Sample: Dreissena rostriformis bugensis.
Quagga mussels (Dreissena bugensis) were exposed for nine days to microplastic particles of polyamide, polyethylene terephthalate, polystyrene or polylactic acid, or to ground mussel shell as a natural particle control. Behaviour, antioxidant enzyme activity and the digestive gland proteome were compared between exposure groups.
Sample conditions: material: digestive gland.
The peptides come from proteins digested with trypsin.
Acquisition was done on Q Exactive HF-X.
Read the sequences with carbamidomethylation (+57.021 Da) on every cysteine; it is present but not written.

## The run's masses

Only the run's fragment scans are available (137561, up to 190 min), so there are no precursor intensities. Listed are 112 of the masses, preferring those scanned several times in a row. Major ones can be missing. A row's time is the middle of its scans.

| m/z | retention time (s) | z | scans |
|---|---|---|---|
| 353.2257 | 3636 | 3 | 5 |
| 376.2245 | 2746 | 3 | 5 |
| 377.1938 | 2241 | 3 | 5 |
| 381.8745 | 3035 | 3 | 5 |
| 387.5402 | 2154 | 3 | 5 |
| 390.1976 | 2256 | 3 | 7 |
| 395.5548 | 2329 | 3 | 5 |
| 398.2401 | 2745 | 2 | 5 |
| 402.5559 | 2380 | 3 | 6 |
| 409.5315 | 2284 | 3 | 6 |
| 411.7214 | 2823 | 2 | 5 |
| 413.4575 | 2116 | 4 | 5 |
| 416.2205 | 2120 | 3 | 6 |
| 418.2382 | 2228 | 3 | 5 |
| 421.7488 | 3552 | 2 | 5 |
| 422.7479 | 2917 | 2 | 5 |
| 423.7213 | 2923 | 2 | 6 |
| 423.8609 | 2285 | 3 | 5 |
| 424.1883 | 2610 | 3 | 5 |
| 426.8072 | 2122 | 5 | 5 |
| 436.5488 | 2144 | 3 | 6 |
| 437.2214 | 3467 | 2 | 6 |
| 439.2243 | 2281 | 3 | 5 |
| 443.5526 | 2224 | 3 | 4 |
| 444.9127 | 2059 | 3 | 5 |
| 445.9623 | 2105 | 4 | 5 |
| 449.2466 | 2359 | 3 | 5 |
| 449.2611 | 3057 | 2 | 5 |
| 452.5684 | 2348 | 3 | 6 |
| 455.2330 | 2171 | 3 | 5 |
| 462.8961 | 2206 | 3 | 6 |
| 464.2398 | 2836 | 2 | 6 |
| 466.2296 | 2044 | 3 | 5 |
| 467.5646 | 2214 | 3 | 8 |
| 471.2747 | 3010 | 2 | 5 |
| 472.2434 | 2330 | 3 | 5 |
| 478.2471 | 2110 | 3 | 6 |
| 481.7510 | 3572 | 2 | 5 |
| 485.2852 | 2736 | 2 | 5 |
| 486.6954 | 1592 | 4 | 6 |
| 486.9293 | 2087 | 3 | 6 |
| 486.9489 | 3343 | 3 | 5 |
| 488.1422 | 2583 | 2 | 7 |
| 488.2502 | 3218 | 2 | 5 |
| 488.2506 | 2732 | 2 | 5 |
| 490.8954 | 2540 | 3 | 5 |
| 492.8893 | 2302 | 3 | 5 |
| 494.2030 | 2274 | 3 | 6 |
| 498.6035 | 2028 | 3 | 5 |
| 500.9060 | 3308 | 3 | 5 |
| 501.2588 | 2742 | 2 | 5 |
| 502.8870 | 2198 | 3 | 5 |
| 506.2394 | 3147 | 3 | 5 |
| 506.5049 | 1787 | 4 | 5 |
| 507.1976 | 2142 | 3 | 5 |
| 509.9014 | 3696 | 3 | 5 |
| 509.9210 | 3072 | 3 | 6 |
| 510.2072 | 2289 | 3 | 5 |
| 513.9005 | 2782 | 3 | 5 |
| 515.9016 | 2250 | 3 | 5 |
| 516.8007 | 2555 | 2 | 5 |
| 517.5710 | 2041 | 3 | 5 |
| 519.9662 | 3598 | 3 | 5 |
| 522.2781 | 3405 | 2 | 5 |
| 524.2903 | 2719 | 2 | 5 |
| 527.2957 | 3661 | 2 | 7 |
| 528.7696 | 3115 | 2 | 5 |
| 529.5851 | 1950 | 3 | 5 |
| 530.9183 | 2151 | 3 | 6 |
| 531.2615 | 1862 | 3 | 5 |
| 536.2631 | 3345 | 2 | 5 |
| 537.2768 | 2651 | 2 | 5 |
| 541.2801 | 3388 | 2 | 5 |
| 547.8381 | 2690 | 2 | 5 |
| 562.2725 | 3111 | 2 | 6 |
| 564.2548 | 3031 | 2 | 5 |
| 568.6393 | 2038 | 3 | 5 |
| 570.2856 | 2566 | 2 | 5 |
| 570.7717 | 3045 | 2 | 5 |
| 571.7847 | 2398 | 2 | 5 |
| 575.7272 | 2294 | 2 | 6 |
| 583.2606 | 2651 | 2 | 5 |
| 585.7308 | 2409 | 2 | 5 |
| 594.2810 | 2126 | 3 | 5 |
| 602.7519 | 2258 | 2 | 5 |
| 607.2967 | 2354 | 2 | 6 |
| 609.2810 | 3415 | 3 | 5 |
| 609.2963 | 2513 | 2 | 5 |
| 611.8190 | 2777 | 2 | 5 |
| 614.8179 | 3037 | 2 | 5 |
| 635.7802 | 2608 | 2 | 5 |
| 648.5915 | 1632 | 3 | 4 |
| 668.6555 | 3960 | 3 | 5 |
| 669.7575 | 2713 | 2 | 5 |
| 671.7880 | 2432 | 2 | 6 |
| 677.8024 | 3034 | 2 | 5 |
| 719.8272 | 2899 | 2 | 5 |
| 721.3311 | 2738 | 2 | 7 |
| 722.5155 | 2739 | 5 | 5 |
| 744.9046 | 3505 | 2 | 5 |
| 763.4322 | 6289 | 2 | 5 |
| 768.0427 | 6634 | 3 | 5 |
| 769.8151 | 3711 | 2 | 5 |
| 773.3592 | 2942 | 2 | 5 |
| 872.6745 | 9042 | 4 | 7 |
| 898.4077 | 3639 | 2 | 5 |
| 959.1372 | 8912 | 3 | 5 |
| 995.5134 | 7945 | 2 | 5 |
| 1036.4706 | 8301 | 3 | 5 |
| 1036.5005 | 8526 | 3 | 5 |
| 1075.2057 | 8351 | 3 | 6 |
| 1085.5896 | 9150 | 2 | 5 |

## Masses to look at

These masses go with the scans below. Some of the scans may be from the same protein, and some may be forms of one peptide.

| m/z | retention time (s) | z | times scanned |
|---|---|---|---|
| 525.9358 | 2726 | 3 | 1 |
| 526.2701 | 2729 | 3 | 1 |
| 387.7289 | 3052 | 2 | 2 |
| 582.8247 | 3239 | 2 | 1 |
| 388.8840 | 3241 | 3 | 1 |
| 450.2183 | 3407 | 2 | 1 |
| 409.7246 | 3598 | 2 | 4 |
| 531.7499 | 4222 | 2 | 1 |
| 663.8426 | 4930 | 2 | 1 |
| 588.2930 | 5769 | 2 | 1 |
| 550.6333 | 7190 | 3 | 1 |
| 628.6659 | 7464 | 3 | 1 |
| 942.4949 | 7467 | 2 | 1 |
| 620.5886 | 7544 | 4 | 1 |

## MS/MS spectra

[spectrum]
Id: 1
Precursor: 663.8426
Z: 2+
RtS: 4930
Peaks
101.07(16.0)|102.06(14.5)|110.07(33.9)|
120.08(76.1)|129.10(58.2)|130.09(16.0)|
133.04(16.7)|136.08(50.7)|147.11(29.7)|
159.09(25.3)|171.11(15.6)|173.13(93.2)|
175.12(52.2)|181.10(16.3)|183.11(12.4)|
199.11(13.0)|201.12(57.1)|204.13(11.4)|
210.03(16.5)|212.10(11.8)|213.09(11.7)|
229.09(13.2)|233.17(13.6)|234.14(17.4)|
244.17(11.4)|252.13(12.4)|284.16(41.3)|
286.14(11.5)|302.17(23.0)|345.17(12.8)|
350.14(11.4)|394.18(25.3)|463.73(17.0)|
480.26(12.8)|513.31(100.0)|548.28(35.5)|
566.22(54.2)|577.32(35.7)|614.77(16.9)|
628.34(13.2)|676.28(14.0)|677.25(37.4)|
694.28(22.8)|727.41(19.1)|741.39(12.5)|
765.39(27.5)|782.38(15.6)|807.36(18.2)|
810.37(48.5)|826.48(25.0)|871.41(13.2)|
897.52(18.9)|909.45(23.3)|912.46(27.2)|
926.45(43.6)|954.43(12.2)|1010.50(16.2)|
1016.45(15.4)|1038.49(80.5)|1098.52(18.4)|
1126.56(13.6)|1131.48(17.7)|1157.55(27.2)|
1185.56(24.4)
Matched peaks: none
Proposed sequence: no confident match
Part of the spectrum fits: YYRPTEVEFLQGDCSK/3 at m/z 664.64, with y1 147.11, y2 234.14, y3 394.18, y5 566.22, y6 694.28, b6 810.37, b7 909.45, y8 954.43, b8 1038.49, b9 1185.56

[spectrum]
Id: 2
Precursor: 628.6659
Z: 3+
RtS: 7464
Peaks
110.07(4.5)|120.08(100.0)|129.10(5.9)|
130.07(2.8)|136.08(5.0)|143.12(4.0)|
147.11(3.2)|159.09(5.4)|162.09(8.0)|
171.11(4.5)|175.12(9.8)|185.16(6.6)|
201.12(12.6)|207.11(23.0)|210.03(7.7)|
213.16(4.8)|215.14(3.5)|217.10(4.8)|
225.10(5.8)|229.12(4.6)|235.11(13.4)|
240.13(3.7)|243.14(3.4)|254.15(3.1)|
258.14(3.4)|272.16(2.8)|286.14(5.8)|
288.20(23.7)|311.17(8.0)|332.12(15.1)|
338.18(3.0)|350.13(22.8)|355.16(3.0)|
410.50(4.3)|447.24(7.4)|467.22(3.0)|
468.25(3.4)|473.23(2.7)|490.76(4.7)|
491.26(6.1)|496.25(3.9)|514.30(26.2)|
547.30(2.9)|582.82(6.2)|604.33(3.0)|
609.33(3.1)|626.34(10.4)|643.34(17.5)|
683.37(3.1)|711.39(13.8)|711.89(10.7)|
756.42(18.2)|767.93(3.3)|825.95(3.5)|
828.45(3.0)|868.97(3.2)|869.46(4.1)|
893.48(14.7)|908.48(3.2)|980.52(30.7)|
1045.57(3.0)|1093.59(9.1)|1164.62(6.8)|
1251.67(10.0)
Matched peaks:
immonium H	110.07
immonium F	120.08
int. LG-CO	143.12
int. LG	171.11
y1	175.12
int. LS	201.12
a2	207.11
b2-H2O	217.10
int. SH	225.10
int. DL	229.12
b2	235.11
int. GLS-H2O	240.13
int. IE	243.14
int. GLS	258.14
int. DLG	286.14
y2	288.20
b3-H2O	332.12
int. LSH	338.18
b3	350.13
y7^2+	447.24
int. SHIE	467.22
y8^2+	490.76
y4	514.30
y9^2+	547.30
y10^2+	582.82
y11^2+	626.34
y5	643.34
y13^2+	711.39
y6	756.42
y14^2+	767.93
y16^2+	868.97
y16^2+ isotope	869.46
y7	893.48
y8	980.52
y9	1093.59
y10	1164.62
y11	1251.67
Proposed sequence: FSDLGLSALSHIEPEIR
Match confidence: secure, 99%
Protein: KY-like immunoglobulin-like domain-containing protein (DPMN_098605, A0A9D4LCH7, Dreissena polymorpha)

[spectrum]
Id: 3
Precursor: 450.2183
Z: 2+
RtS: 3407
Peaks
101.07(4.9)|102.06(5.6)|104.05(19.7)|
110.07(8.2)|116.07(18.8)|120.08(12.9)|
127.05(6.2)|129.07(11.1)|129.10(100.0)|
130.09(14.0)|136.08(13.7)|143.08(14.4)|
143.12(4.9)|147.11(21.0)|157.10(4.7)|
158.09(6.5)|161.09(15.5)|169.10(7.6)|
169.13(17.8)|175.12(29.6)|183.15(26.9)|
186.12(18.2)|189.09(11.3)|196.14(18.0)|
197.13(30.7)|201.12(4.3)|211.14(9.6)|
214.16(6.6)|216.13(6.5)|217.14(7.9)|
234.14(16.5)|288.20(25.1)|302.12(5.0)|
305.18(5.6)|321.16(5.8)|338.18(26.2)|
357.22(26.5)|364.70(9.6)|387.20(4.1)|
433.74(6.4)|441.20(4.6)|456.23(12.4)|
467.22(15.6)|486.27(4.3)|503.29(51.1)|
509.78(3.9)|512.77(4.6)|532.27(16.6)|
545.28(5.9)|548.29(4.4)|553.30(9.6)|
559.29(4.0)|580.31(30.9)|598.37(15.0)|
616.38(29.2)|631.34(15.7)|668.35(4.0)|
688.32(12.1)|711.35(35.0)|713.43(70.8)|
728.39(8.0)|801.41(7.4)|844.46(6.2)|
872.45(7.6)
Matched peaks:
immonium E	102.06
immonium M	104.05
immonium Y	136.08
y1-NH3	158.09
a2	161.09
y1	175.12
b2	189.09
b3-H2O	302.12
y2-NH3	321.16
y2	338.18
y3	467.22
y4	580.31
y5	711.35
Proposed sequence: STMLEYR
Match confidence: secure, 99%
Protein: KY-like immunoglobulin-like domain-containing protein (DPMN_098605, A0A9D4LCH7, Dreissena polymorpha)

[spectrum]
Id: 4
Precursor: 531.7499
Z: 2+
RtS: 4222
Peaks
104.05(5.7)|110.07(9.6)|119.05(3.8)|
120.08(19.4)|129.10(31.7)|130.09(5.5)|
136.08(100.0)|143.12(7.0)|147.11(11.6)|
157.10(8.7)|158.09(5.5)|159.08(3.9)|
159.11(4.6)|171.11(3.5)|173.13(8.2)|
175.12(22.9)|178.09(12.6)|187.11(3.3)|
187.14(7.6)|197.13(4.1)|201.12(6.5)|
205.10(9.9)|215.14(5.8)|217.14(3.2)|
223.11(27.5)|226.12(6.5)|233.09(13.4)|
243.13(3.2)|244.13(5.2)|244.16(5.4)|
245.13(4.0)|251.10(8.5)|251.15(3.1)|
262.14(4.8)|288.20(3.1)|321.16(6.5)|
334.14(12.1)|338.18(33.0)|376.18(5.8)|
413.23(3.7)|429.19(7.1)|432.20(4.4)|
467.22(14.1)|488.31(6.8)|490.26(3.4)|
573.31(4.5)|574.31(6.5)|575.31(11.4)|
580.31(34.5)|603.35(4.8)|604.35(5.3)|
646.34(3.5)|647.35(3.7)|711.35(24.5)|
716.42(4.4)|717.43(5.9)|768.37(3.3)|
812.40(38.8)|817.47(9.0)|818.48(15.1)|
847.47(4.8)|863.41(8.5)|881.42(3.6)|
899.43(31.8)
Against scan 3, this peptide measures about 163.06 Da heavier. The peaks in common include scan 3's y1, y2, y3, y4 and y5.
Matched peaks:
immonium M	104.05
immonium Y	136.08
y1-NH3	158.09
y1	175.12
int. LE-CO	215.14
int. ML-CO	217.14
a2	223.11
b2-H2O	233.09
int. LE	243.13
int. ML	245.13
b2	251.10
y2-NH3	321.16
b3-H2O	334.14
y2	338.18
y3	467.22
y4	580.31
y5	711.35
y6	812.40
y7-H2O	881.42
y7	899.43
Proposed sequence: YSTMLEYR
Match confidence: secure, 99%
Protein: KY-like immunoglobulin-like domain-containing protein (DPMN_098605, A0A9D4LCH7, Dreissena polymorpha)

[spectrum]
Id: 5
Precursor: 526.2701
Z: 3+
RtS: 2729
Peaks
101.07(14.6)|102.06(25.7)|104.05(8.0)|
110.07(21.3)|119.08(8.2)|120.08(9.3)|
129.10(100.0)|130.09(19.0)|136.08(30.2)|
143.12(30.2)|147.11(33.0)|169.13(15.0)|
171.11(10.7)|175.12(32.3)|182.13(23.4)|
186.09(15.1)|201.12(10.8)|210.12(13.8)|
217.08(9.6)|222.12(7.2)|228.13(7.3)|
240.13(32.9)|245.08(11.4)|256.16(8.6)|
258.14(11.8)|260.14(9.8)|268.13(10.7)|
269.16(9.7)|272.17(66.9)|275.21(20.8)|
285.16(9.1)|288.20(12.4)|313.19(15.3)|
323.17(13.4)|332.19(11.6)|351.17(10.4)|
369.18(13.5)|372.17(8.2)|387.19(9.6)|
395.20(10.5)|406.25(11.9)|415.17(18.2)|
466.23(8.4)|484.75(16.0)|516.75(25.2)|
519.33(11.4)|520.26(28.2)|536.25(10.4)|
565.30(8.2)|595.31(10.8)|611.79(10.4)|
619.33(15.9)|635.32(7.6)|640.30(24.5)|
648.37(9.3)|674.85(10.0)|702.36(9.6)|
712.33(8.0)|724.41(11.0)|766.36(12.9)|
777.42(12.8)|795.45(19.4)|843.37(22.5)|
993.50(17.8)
Matched peaks:
a1	102.06
immonium M	104.05
y1-H2O	129.10
y1-NH3	130.09
y1	147.11
b2-H2O	240.13
b2	258.14
y2	275.21
b3-H2O	369.18
b3	387.19
y3	406.25
b4-H2O	466.23
y4	519.33
prec-NH3^3+	520.26
b5-H2O	565.30
y10^2+	595.31
y5	648.37
y6	777.42
y8	993.50
Proposed sequence: EKEPVSEEELMKK with an M+1 precursor
Match confidence: secure, 99%
Protein: GMP phosphodiesterase delta subunit domain-containing protein (DPMN_013960, A0A9D4N549, Dreissena polymorpha)

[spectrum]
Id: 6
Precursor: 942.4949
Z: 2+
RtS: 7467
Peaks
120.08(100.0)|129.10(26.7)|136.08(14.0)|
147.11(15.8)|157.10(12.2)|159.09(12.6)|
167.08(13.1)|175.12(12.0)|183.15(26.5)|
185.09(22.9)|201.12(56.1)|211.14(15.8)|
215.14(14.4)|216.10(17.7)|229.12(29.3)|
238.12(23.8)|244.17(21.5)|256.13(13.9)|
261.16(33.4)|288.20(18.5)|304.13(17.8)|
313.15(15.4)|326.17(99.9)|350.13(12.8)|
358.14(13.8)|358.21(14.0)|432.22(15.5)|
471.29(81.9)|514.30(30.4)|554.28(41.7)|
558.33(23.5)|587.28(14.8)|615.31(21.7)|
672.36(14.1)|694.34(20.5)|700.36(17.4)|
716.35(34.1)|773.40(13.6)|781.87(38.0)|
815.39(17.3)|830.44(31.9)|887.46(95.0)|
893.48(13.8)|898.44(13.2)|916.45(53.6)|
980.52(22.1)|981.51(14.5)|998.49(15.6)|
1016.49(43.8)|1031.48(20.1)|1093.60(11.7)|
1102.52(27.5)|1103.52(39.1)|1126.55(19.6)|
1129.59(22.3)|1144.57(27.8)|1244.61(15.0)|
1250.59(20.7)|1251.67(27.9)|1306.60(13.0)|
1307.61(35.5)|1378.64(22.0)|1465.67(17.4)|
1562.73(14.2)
Same neutral mass as scan 2, in a different charge state and at about the same time. The peaks in common include scan 2's b3, y1, y2, y4, y7, y8, y9 and y11.
Matched peaks:
immonium F	120.08
y1	175.12
y2	288.20
b3	350.13
y4	514.30
b6-H2O	615.31
y7	893.48
y8	980.52
y9	1093.60
y11	1251.67
Proposed sequence: FSDLGLSALSHIEPEIR
Match confidence: secure, 99%
Protein: KY-like immunoglobulin-like domain-containing protein (DPMN_098605, A0A9D4LCH7, Dreissena polymorpha)

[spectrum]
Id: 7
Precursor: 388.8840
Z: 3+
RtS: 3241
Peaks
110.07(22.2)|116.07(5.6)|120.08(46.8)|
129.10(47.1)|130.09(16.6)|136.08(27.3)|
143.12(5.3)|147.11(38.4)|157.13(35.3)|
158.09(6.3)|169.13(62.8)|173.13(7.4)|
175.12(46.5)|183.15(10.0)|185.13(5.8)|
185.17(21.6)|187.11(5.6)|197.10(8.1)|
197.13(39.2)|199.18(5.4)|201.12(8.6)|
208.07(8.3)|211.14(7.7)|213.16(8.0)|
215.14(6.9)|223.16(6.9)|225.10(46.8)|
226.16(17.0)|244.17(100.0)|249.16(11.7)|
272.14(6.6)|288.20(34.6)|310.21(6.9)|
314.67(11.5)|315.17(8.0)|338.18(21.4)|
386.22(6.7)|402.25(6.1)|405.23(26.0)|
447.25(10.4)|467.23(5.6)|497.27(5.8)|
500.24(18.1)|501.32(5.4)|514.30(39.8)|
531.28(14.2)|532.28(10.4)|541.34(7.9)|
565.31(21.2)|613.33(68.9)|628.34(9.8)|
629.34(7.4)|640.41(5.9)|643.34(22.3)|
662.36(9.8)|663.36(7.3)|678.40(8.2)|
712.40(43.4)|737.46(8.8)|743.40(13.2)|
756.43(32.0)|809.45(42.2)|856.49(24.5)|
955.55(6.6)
Against scan 6, the neutral mass is about 719.35 Da lighter. Shared peaks include that scan's y1, y2 and y4.
Matched peaks:
immonium H	110.07
a2	157.13
y1-NH3	158.09
y1	175.12
b2	185.13
a3	244.17
y2	288.20
int. LSH	338.18
y7^2+	447.25
int. SHIE	467.23
y4-NH3	497.27
y4	514.30
y5	643.34
y6	756.43
Proposed sequence: ALSHIEPEIR
Match confidence: secure, 99%
Protein: KY-like immunoglobulin-like domain-containing protein (DPMN_098605, A0A9D4LCH7, Dreissena polymorpha)

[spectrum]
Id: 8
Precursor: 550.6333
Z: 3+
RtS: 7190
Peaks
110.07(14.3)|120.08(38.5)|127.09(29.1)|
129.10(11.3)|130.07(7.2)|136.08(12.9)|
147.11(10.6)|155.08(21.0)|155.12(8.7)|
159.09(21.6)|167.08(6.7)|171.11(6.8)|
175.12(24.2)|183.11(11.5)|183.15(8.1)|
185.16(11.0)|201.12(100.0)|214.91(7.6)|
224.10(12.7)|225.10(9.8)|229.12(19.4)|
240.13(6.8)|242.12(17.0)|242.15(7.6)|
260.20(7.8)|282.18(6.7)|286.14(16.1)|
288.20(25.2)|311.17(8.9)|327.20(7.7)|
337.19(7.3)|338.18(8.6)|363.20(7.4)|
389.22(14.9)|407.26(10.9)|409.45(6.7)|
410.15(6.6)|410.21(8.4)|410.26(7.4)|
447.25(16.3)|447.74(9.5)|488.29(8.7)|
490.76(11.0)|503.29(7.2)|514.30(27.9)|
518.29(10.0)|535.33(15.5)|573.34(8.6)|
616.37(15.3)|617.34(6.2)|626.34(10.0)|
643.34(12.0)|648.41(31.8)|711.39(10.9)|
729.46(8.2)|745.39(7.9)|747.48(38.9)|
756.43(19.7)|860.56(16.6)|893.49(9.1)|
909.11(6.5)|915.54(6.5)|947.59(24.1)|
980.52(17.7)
Compared with scan 6, the neutral mass is about 234.10 Da lighter. Recurring here: that scan's y1, y2, y4, y7 and y8.
Matched peaks:
immonium H	110.07
y1	175.12
a2	201.12
b2	229.12
b3	286.14
y2	288.20
int. LSH	338.18
y7^2+	447.25
b9^2+	447.74
y8^2+	490.76
y4	514.30
y11-H2O^2+	617.34
y11^2+	626.34
y5	643.34
y13^2+	711.39
y6	756.43
y7	893.49
y8	980.52
Proposed sequence: DLGLSALSHIEPEIR
Match confidence: secure, 99%
Protein: KY-like immunoglobulin-like domain-containing protein (DPMN_098605, A0A9D4LCH7, Dreissena polymorpha)

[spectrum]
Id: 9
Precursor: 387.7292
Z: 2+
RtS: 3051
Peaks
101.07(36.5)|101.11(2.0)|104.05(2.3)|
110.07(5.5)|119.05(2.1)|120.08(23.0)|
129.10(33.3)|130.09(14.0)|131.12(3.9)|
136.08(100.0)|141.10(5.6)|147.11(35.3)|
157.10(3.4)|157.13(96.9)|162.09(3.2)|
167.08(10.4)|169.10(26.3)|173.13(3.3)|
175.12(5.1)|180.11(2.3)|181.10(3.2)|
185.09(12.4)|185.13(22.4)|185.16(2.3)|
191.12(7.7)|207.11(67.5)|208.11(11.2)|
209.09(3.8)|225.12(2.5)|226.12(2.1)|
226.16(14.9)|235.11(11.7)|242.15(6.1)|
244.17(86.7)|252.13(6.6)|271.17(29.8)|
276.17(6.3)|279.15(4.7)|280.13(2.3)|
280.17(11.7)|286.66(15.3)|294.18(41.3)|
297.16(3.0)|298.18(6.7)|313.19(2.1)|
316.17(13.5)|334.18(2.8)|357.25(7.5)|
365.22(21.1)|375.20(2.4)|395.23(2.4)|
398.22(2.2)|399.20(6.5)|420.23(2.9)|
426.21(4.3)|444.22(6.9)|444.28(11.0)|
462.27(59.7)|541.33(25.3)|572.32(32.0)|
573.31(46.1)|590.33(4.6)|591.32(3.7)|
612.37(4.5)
Matched peaks:
immonium Q	101.07
immonium K	101.11
immonium F	120.08
y1-H2O	129.10
y1-NH3	130.09
y1	147.11
a2	157.13
b2	185.13
y2-H2O	276.17
y2	294.18
int. QPA	297.16
b3	313.19
int. PAF	316.17
y3	365.22
int. QPAF	444.22
y4	462.27
y5-NH3	573.31
y5	590.33
Proposed sequence: ALQPAFK
Match confidence: secure, 98%
Protein: KY-like immunoglobulin-like domain-containing protein (DPMN_098605, A0A9D4LCH7, Dreissena polymorpha)

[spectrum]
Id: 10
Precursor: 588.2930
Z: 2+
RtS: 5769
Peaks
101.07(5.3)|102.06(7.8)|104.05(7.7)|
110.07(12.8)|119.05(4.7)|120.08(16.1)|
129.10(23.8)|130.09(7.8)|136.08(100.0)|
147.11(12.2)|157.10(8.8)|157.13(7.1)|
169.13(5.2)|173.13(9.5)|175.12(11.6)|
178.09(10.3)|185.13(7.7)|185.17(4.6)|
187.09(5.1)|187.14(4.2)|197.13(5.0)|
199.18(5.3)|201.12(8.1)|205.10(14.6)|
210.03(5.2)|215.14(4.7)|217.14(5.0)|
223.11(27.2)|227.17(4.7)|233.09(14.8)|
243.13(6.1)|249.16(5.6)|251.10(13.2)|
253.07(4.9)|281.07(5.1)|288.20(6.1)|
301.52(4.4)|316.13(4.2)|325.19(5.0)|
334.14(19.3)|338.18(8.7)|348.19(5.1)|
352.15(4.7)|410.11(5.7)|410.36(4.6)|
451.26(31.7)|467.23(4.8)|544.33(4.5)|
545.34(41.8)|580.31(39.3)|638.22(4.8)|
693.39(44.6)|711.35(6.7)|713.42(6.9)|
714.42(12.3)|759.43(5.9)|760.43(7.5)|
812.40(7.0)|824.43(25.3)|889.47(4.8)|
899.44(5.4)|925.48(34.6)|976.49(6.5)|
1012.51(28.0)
Against scan 4, the neutral mass is about 113.09 Da heavier. Recurring here: scan 4's b2. Moved by the same mass: that scan's y1 to 288.20 (y2 here), y2 to 451.26 (y3 here), y3 to 580.31 (y4 here), y4 to 693.39 (y5 here), y5 to 824.43 (y6 here).
Matched peaks:
immonium E	102.06
immonium M	104.05
immonium Y	136.08
int. LE-CO	215.14
a2	223.11
b2-H2O	233.09
int. LE	243.13
b2	251.10
y2	288.20
b3-H2O	334.14
b3	352.15
y3	451.26
y4	580.31
y5	693.39
y6	824.43
y7	925.48
y8	1012.51
Proposed sequence: YSTMLEYRL
Match confidence: secure, 99%
Protein: KY-like immunoglobulin-like domain-containing protein (DPMN_098605, A0A9D4LCH7, Dreissena polymorpha)

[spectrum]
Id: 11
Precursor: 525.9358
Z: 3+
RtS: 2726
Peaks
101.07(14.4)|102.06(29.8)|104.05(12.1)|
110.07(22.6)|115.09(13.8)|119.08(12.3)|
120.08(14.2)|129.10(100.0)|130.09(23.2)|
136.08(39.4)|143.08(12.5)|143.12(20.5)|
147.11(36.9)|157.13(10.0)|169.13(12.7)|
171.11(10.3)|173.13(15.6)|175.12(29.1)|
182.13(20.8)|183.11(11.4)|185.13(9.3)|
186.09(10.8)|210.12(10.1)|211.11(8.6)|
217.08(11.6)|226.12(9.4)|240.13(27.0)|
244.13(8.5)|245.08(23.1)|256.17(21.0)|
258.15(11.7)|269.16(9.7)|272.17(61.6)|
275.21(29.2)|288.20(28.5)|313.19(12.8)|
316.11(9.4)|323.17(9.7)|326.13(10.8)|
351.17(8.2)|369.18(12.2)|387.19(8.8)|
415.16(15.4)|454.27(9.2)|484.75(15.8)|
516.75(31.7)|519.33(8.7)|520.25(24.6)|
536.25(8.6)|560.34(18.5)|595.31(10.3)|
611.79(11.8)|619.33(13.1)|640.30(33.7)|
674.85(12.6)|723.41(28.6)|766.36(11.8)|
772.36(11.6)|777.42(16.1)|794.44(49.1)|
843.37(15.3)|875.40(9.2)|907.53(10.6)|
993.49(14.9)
Matched peaks:
a1	102.06
immonium M	104.05
y1-H2O	129.10
y1-NH3	130.09
y1	147.11
b2-H2O	240.13
b2	258.15
y2	275.21
b3-H2O	369.18
b3	387.19
int. KEPV	454.27
y4	519.33
prec-NH3^3+	520.25
y10^2+	595.31
y6	777.42
y8	993.49
Proposed sequence: EKEPVSEEELMKK
Match confidence: secure, 99%
Protein: GMP phosphodiesterase delta subunit domain-containing protein (DPMN_013960, A0A9D4N549, Dreissena polymorpha)

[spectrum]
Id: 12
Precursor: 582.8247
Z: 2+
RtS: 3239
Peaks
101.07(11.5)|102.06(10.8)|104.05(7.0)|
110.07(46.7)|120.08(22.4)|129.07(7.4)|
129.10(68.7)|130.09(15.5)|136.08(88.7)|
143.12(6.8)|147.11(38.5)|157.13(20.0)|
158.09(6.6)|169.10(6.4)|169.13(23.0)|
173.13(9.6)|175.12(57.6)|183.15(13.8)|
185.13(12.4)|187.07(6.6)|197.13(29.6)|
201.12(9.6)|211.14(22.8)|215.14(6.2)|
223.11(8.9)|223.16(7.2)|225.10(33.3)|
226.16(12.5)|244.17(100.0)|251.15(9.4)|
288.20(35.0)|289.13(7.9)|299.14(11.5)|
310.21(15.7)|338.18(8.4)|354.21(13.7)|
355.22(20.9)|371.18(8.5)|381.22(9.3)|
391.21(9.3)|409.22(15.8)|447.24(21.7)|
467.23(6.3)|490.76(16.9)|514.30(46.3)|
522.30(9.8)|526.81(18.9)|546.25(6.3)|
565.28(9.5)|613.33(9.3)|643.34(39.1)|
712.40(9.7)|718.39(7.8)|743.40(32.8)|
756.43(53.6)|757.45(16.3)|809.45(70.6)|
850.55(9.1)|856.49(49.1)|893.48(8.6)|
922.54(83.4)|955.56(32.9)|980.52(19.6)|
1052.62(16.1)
The same neutral mass as scan 7, at another charge and at about the same time. Recurring here: scan 7's b2, y1, y2, y4, y5, y6 and y7^2+.
Matched peaks:
immonium E	102.06
immonium H	110.07
a2	157.13
y1-NH3	158.09
y1	175.12
b2	185.13
a3	244.17
y2	288.20
int. LSH	338.18
a4	381.22
b4-H2O	391.21
b4	409.22
y7^2+	447.24
int. SHIE	467.23
y8^2+	490.76
y4	514.30
b5	522.30
y5	643.34
y6	756.43
y7	893.48
y8	980.52
Proposed sequence: ALSHIEPEIR
Match confidence: secure, 99%
Protein: KY-like immunoglobulin-like domain-containing protein (DPMN_098605, A0A9D4LCH7, Dreissena polymorpha)

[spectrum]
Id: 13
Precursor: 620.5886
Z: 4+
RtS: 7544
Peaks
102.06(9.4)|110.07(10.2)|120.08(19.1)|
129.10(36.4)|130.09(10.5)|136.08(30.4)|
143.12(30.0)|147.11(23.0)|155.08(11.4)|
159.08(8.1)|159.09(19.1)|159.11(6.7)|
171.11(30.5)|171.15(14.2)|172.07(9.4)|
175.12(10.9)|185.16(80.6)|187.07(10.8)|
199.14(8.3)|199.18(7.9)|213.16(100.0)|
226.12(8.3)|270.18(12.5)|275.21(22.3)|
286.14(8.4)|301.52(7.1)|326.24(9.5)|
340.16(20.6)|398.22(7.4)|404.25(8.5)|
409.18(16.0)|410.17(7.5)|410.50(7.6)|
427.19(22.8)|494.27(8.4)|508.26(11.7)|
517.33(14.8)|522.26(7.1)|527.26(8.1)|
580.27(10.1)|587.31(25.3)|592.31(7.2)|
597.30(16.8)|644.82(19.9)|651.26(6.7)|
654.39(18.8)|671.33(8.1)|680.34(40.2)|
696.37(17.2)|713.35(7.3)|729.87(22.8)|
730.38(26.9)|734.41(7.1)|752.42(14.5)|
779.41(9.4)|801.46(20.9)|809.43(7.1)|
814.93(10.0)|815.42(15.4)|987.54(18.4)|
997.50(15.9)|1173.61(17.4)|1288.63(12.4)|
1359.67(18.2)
Matched peaks:
immonium E	102.06
immonium H	110.07
immonium F	120.08
y1-H2O	129.10
y1-NH3	130.09
int. AV-CO	143.12
y1	147.11
int. AD-CO	159.08
immonium W	159.09
int. AV	171.11
int. VV-CO	171.15
a2	185.16
int. AD	187.07
int. VV	199.14
b2	213.16
int. VAV	270.18
y2	275.21
int. VAD	286.14
b3	326.24
int. FHL	398.22
y3	404.25
y7^2+	494.27
y4	517.33
int. FHLE	527.26
y9^2+	587.31
y10^2+	644.82
y5	654.39
y11-H2O^2+	671.33
y11^2+	680.34
y12^2+	729.87
b8-H2O	734.41
b8	752.42
y13^2+	779.41
y6	801.46
y14^2+	814.93
y14^2+ isotope	815.42
y7	987.54
y9	1173.61
y10	1288.63
y11	1359.67
Proposed sequence: VIIP(+15.99)GANAVAVVADGEWFHLEKK
Match confidence: favoured, 70%
Also possible: anything else, outside chance, 30%
Protein: KY-like immunoglobulin-like domain-containing protein (DPMN_098605, A0A9D4LCH7, Dreissena polymorpha), if the peptide is right

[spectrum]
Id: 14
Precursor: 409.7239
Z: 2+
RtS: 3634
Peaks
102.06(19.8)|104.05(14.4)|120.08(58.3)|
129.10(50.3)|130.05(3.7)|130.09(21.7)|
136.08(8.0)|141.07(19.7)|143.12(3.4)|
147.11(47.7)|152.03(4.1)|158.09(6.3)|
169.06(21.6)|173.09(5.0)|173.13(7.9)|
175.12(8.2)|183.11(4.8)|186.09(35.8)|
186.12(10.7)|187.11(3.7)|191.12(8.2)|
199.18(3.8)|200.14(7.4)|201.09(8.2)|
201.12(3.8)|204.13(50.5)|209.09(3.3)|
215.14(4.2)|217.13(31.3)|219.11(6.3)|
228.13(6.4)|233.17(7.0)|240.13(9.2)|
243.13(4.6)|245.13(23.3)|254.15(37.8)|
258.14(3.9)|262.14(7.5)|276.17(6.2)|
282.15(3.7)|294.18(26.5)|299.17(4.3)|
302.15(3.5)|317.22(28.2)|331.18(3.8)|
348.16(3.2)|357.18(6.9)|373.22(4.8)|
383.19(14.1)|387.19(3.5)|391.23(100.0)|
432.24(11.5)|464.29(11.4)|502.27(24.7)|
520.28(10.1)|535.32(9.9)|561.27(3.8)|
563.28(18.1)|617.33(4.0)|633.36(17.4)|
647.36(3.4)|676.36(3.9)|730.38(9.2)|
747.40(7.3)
Matched peaks:
immonium E	102.06
immonium F	120.08
y1-H2O	129.10
y1-NH3	130.09
y1	147.11
a2	158.09
b2-NH3	169.06
b2	186.09
int. NL-CO	200.14
int. LE-CO	215.14
int. PF-CO	217.13
int. NL	228.13
int. LE	243.13
int. PF	245.13
y2-H2O	276.17
b3-NH3	282.15
y2	294.18
b3	299.17
int. NLE	357.18
y3-H2O	373.22
y3	391.23
y4-H2O	502.27
y4	520.28
y5	633.36
y6-NH3	730.38
y6	747.40
Proposed sequence: ANLEPFK
Match confidence: secure, 99%
Protein: KY-like immunoglobulin-like domain-containing protein (DPMN_098605, A0A9D4LCH7, Dreissena polymorpha)

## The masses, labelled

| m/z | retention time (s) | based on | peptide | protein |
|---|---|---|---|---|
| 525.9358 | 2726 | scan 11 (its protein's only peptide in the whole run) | EKEPVSEEELMKK | GMP phosphodiesterase delta subunit domain-containing protein (A0A9D4N549) (rests on one peptide) |
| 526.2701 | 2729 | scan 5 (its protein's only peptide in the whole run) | EKEPVSEEELMKK with an M+1 precursor | GMP phosphodiesterase delta subunit domain-containing protein (A0A9D4N549) (rests on one peptide) |
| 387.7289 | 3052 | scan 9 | ALQPAFK | KY-like immunoglobulin-like domain-containing protein (A0A9D4LCH7) |
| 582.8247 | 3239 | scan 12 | ALSHIEPEIR | KY-like immunoglobulin-like domain-containing protein (A0A9D4LCH7) |
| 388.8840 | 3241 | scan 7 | ALSHIEPEIR | KY-like immunoglobulin-like domain-containing protein (A0A9D4LCH7) |
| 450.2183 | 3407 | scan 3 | STMLEYR | KY-like immunoglobulin-like domain-containing protein (A0A9D4LCH7) |
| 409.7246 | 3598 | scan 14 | ANLEPFK | KY-like immunoglobulin-like domain-containing protein (A0A9D4LCH7) |
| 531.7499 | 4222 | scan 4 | YSTMLEYR | KY-like immunoglobulin-like domain-containing protein (A0A9D4LCH7) |
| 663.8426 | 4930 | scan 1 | unknown | - |
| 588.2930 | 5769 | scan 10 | YSTMLEYRL | KY-like immunoglobulin-like domain-containing protein (A0A9D4LCH7) |
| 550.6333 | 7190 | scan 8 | DLGLSALSHIEPEIR | KY-like immunoglobulin-like domain-containing protein (A0A9D4LCH7) |
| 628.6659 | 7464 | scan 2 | FSDLGLSALSHIEPEIR | KY-like immunoglobulin-like domain-containing protein (A0A9D4LCH7) |
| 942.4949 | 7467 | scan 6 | FSDLGLSALSHIEPEIR | KY-like immunoglobulin-like domain-containing protein (A0A9D4LCH7) |
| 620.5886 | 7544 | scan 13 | VIIP(+15.99)GANAVAVVADGEWFHLEKK (uncertain) | KY-like immunoglobulin-like domain-containing protein (A0A9D4LCH7), if the peptide is right |

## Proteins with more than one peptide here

- Scans 2, 3, 4, 6, 7, 8, 9, 10, 12 and 14: 8 peptides of KY-like immunoglobulin-like domain-containing protein (DPMN_098605, A0A9D4LCH7, Dreissena polymorpha). These scans cover residues 18-34, 119-125, 188-194 and 213-221 of its 221 residues. Scan 13 may belong here too.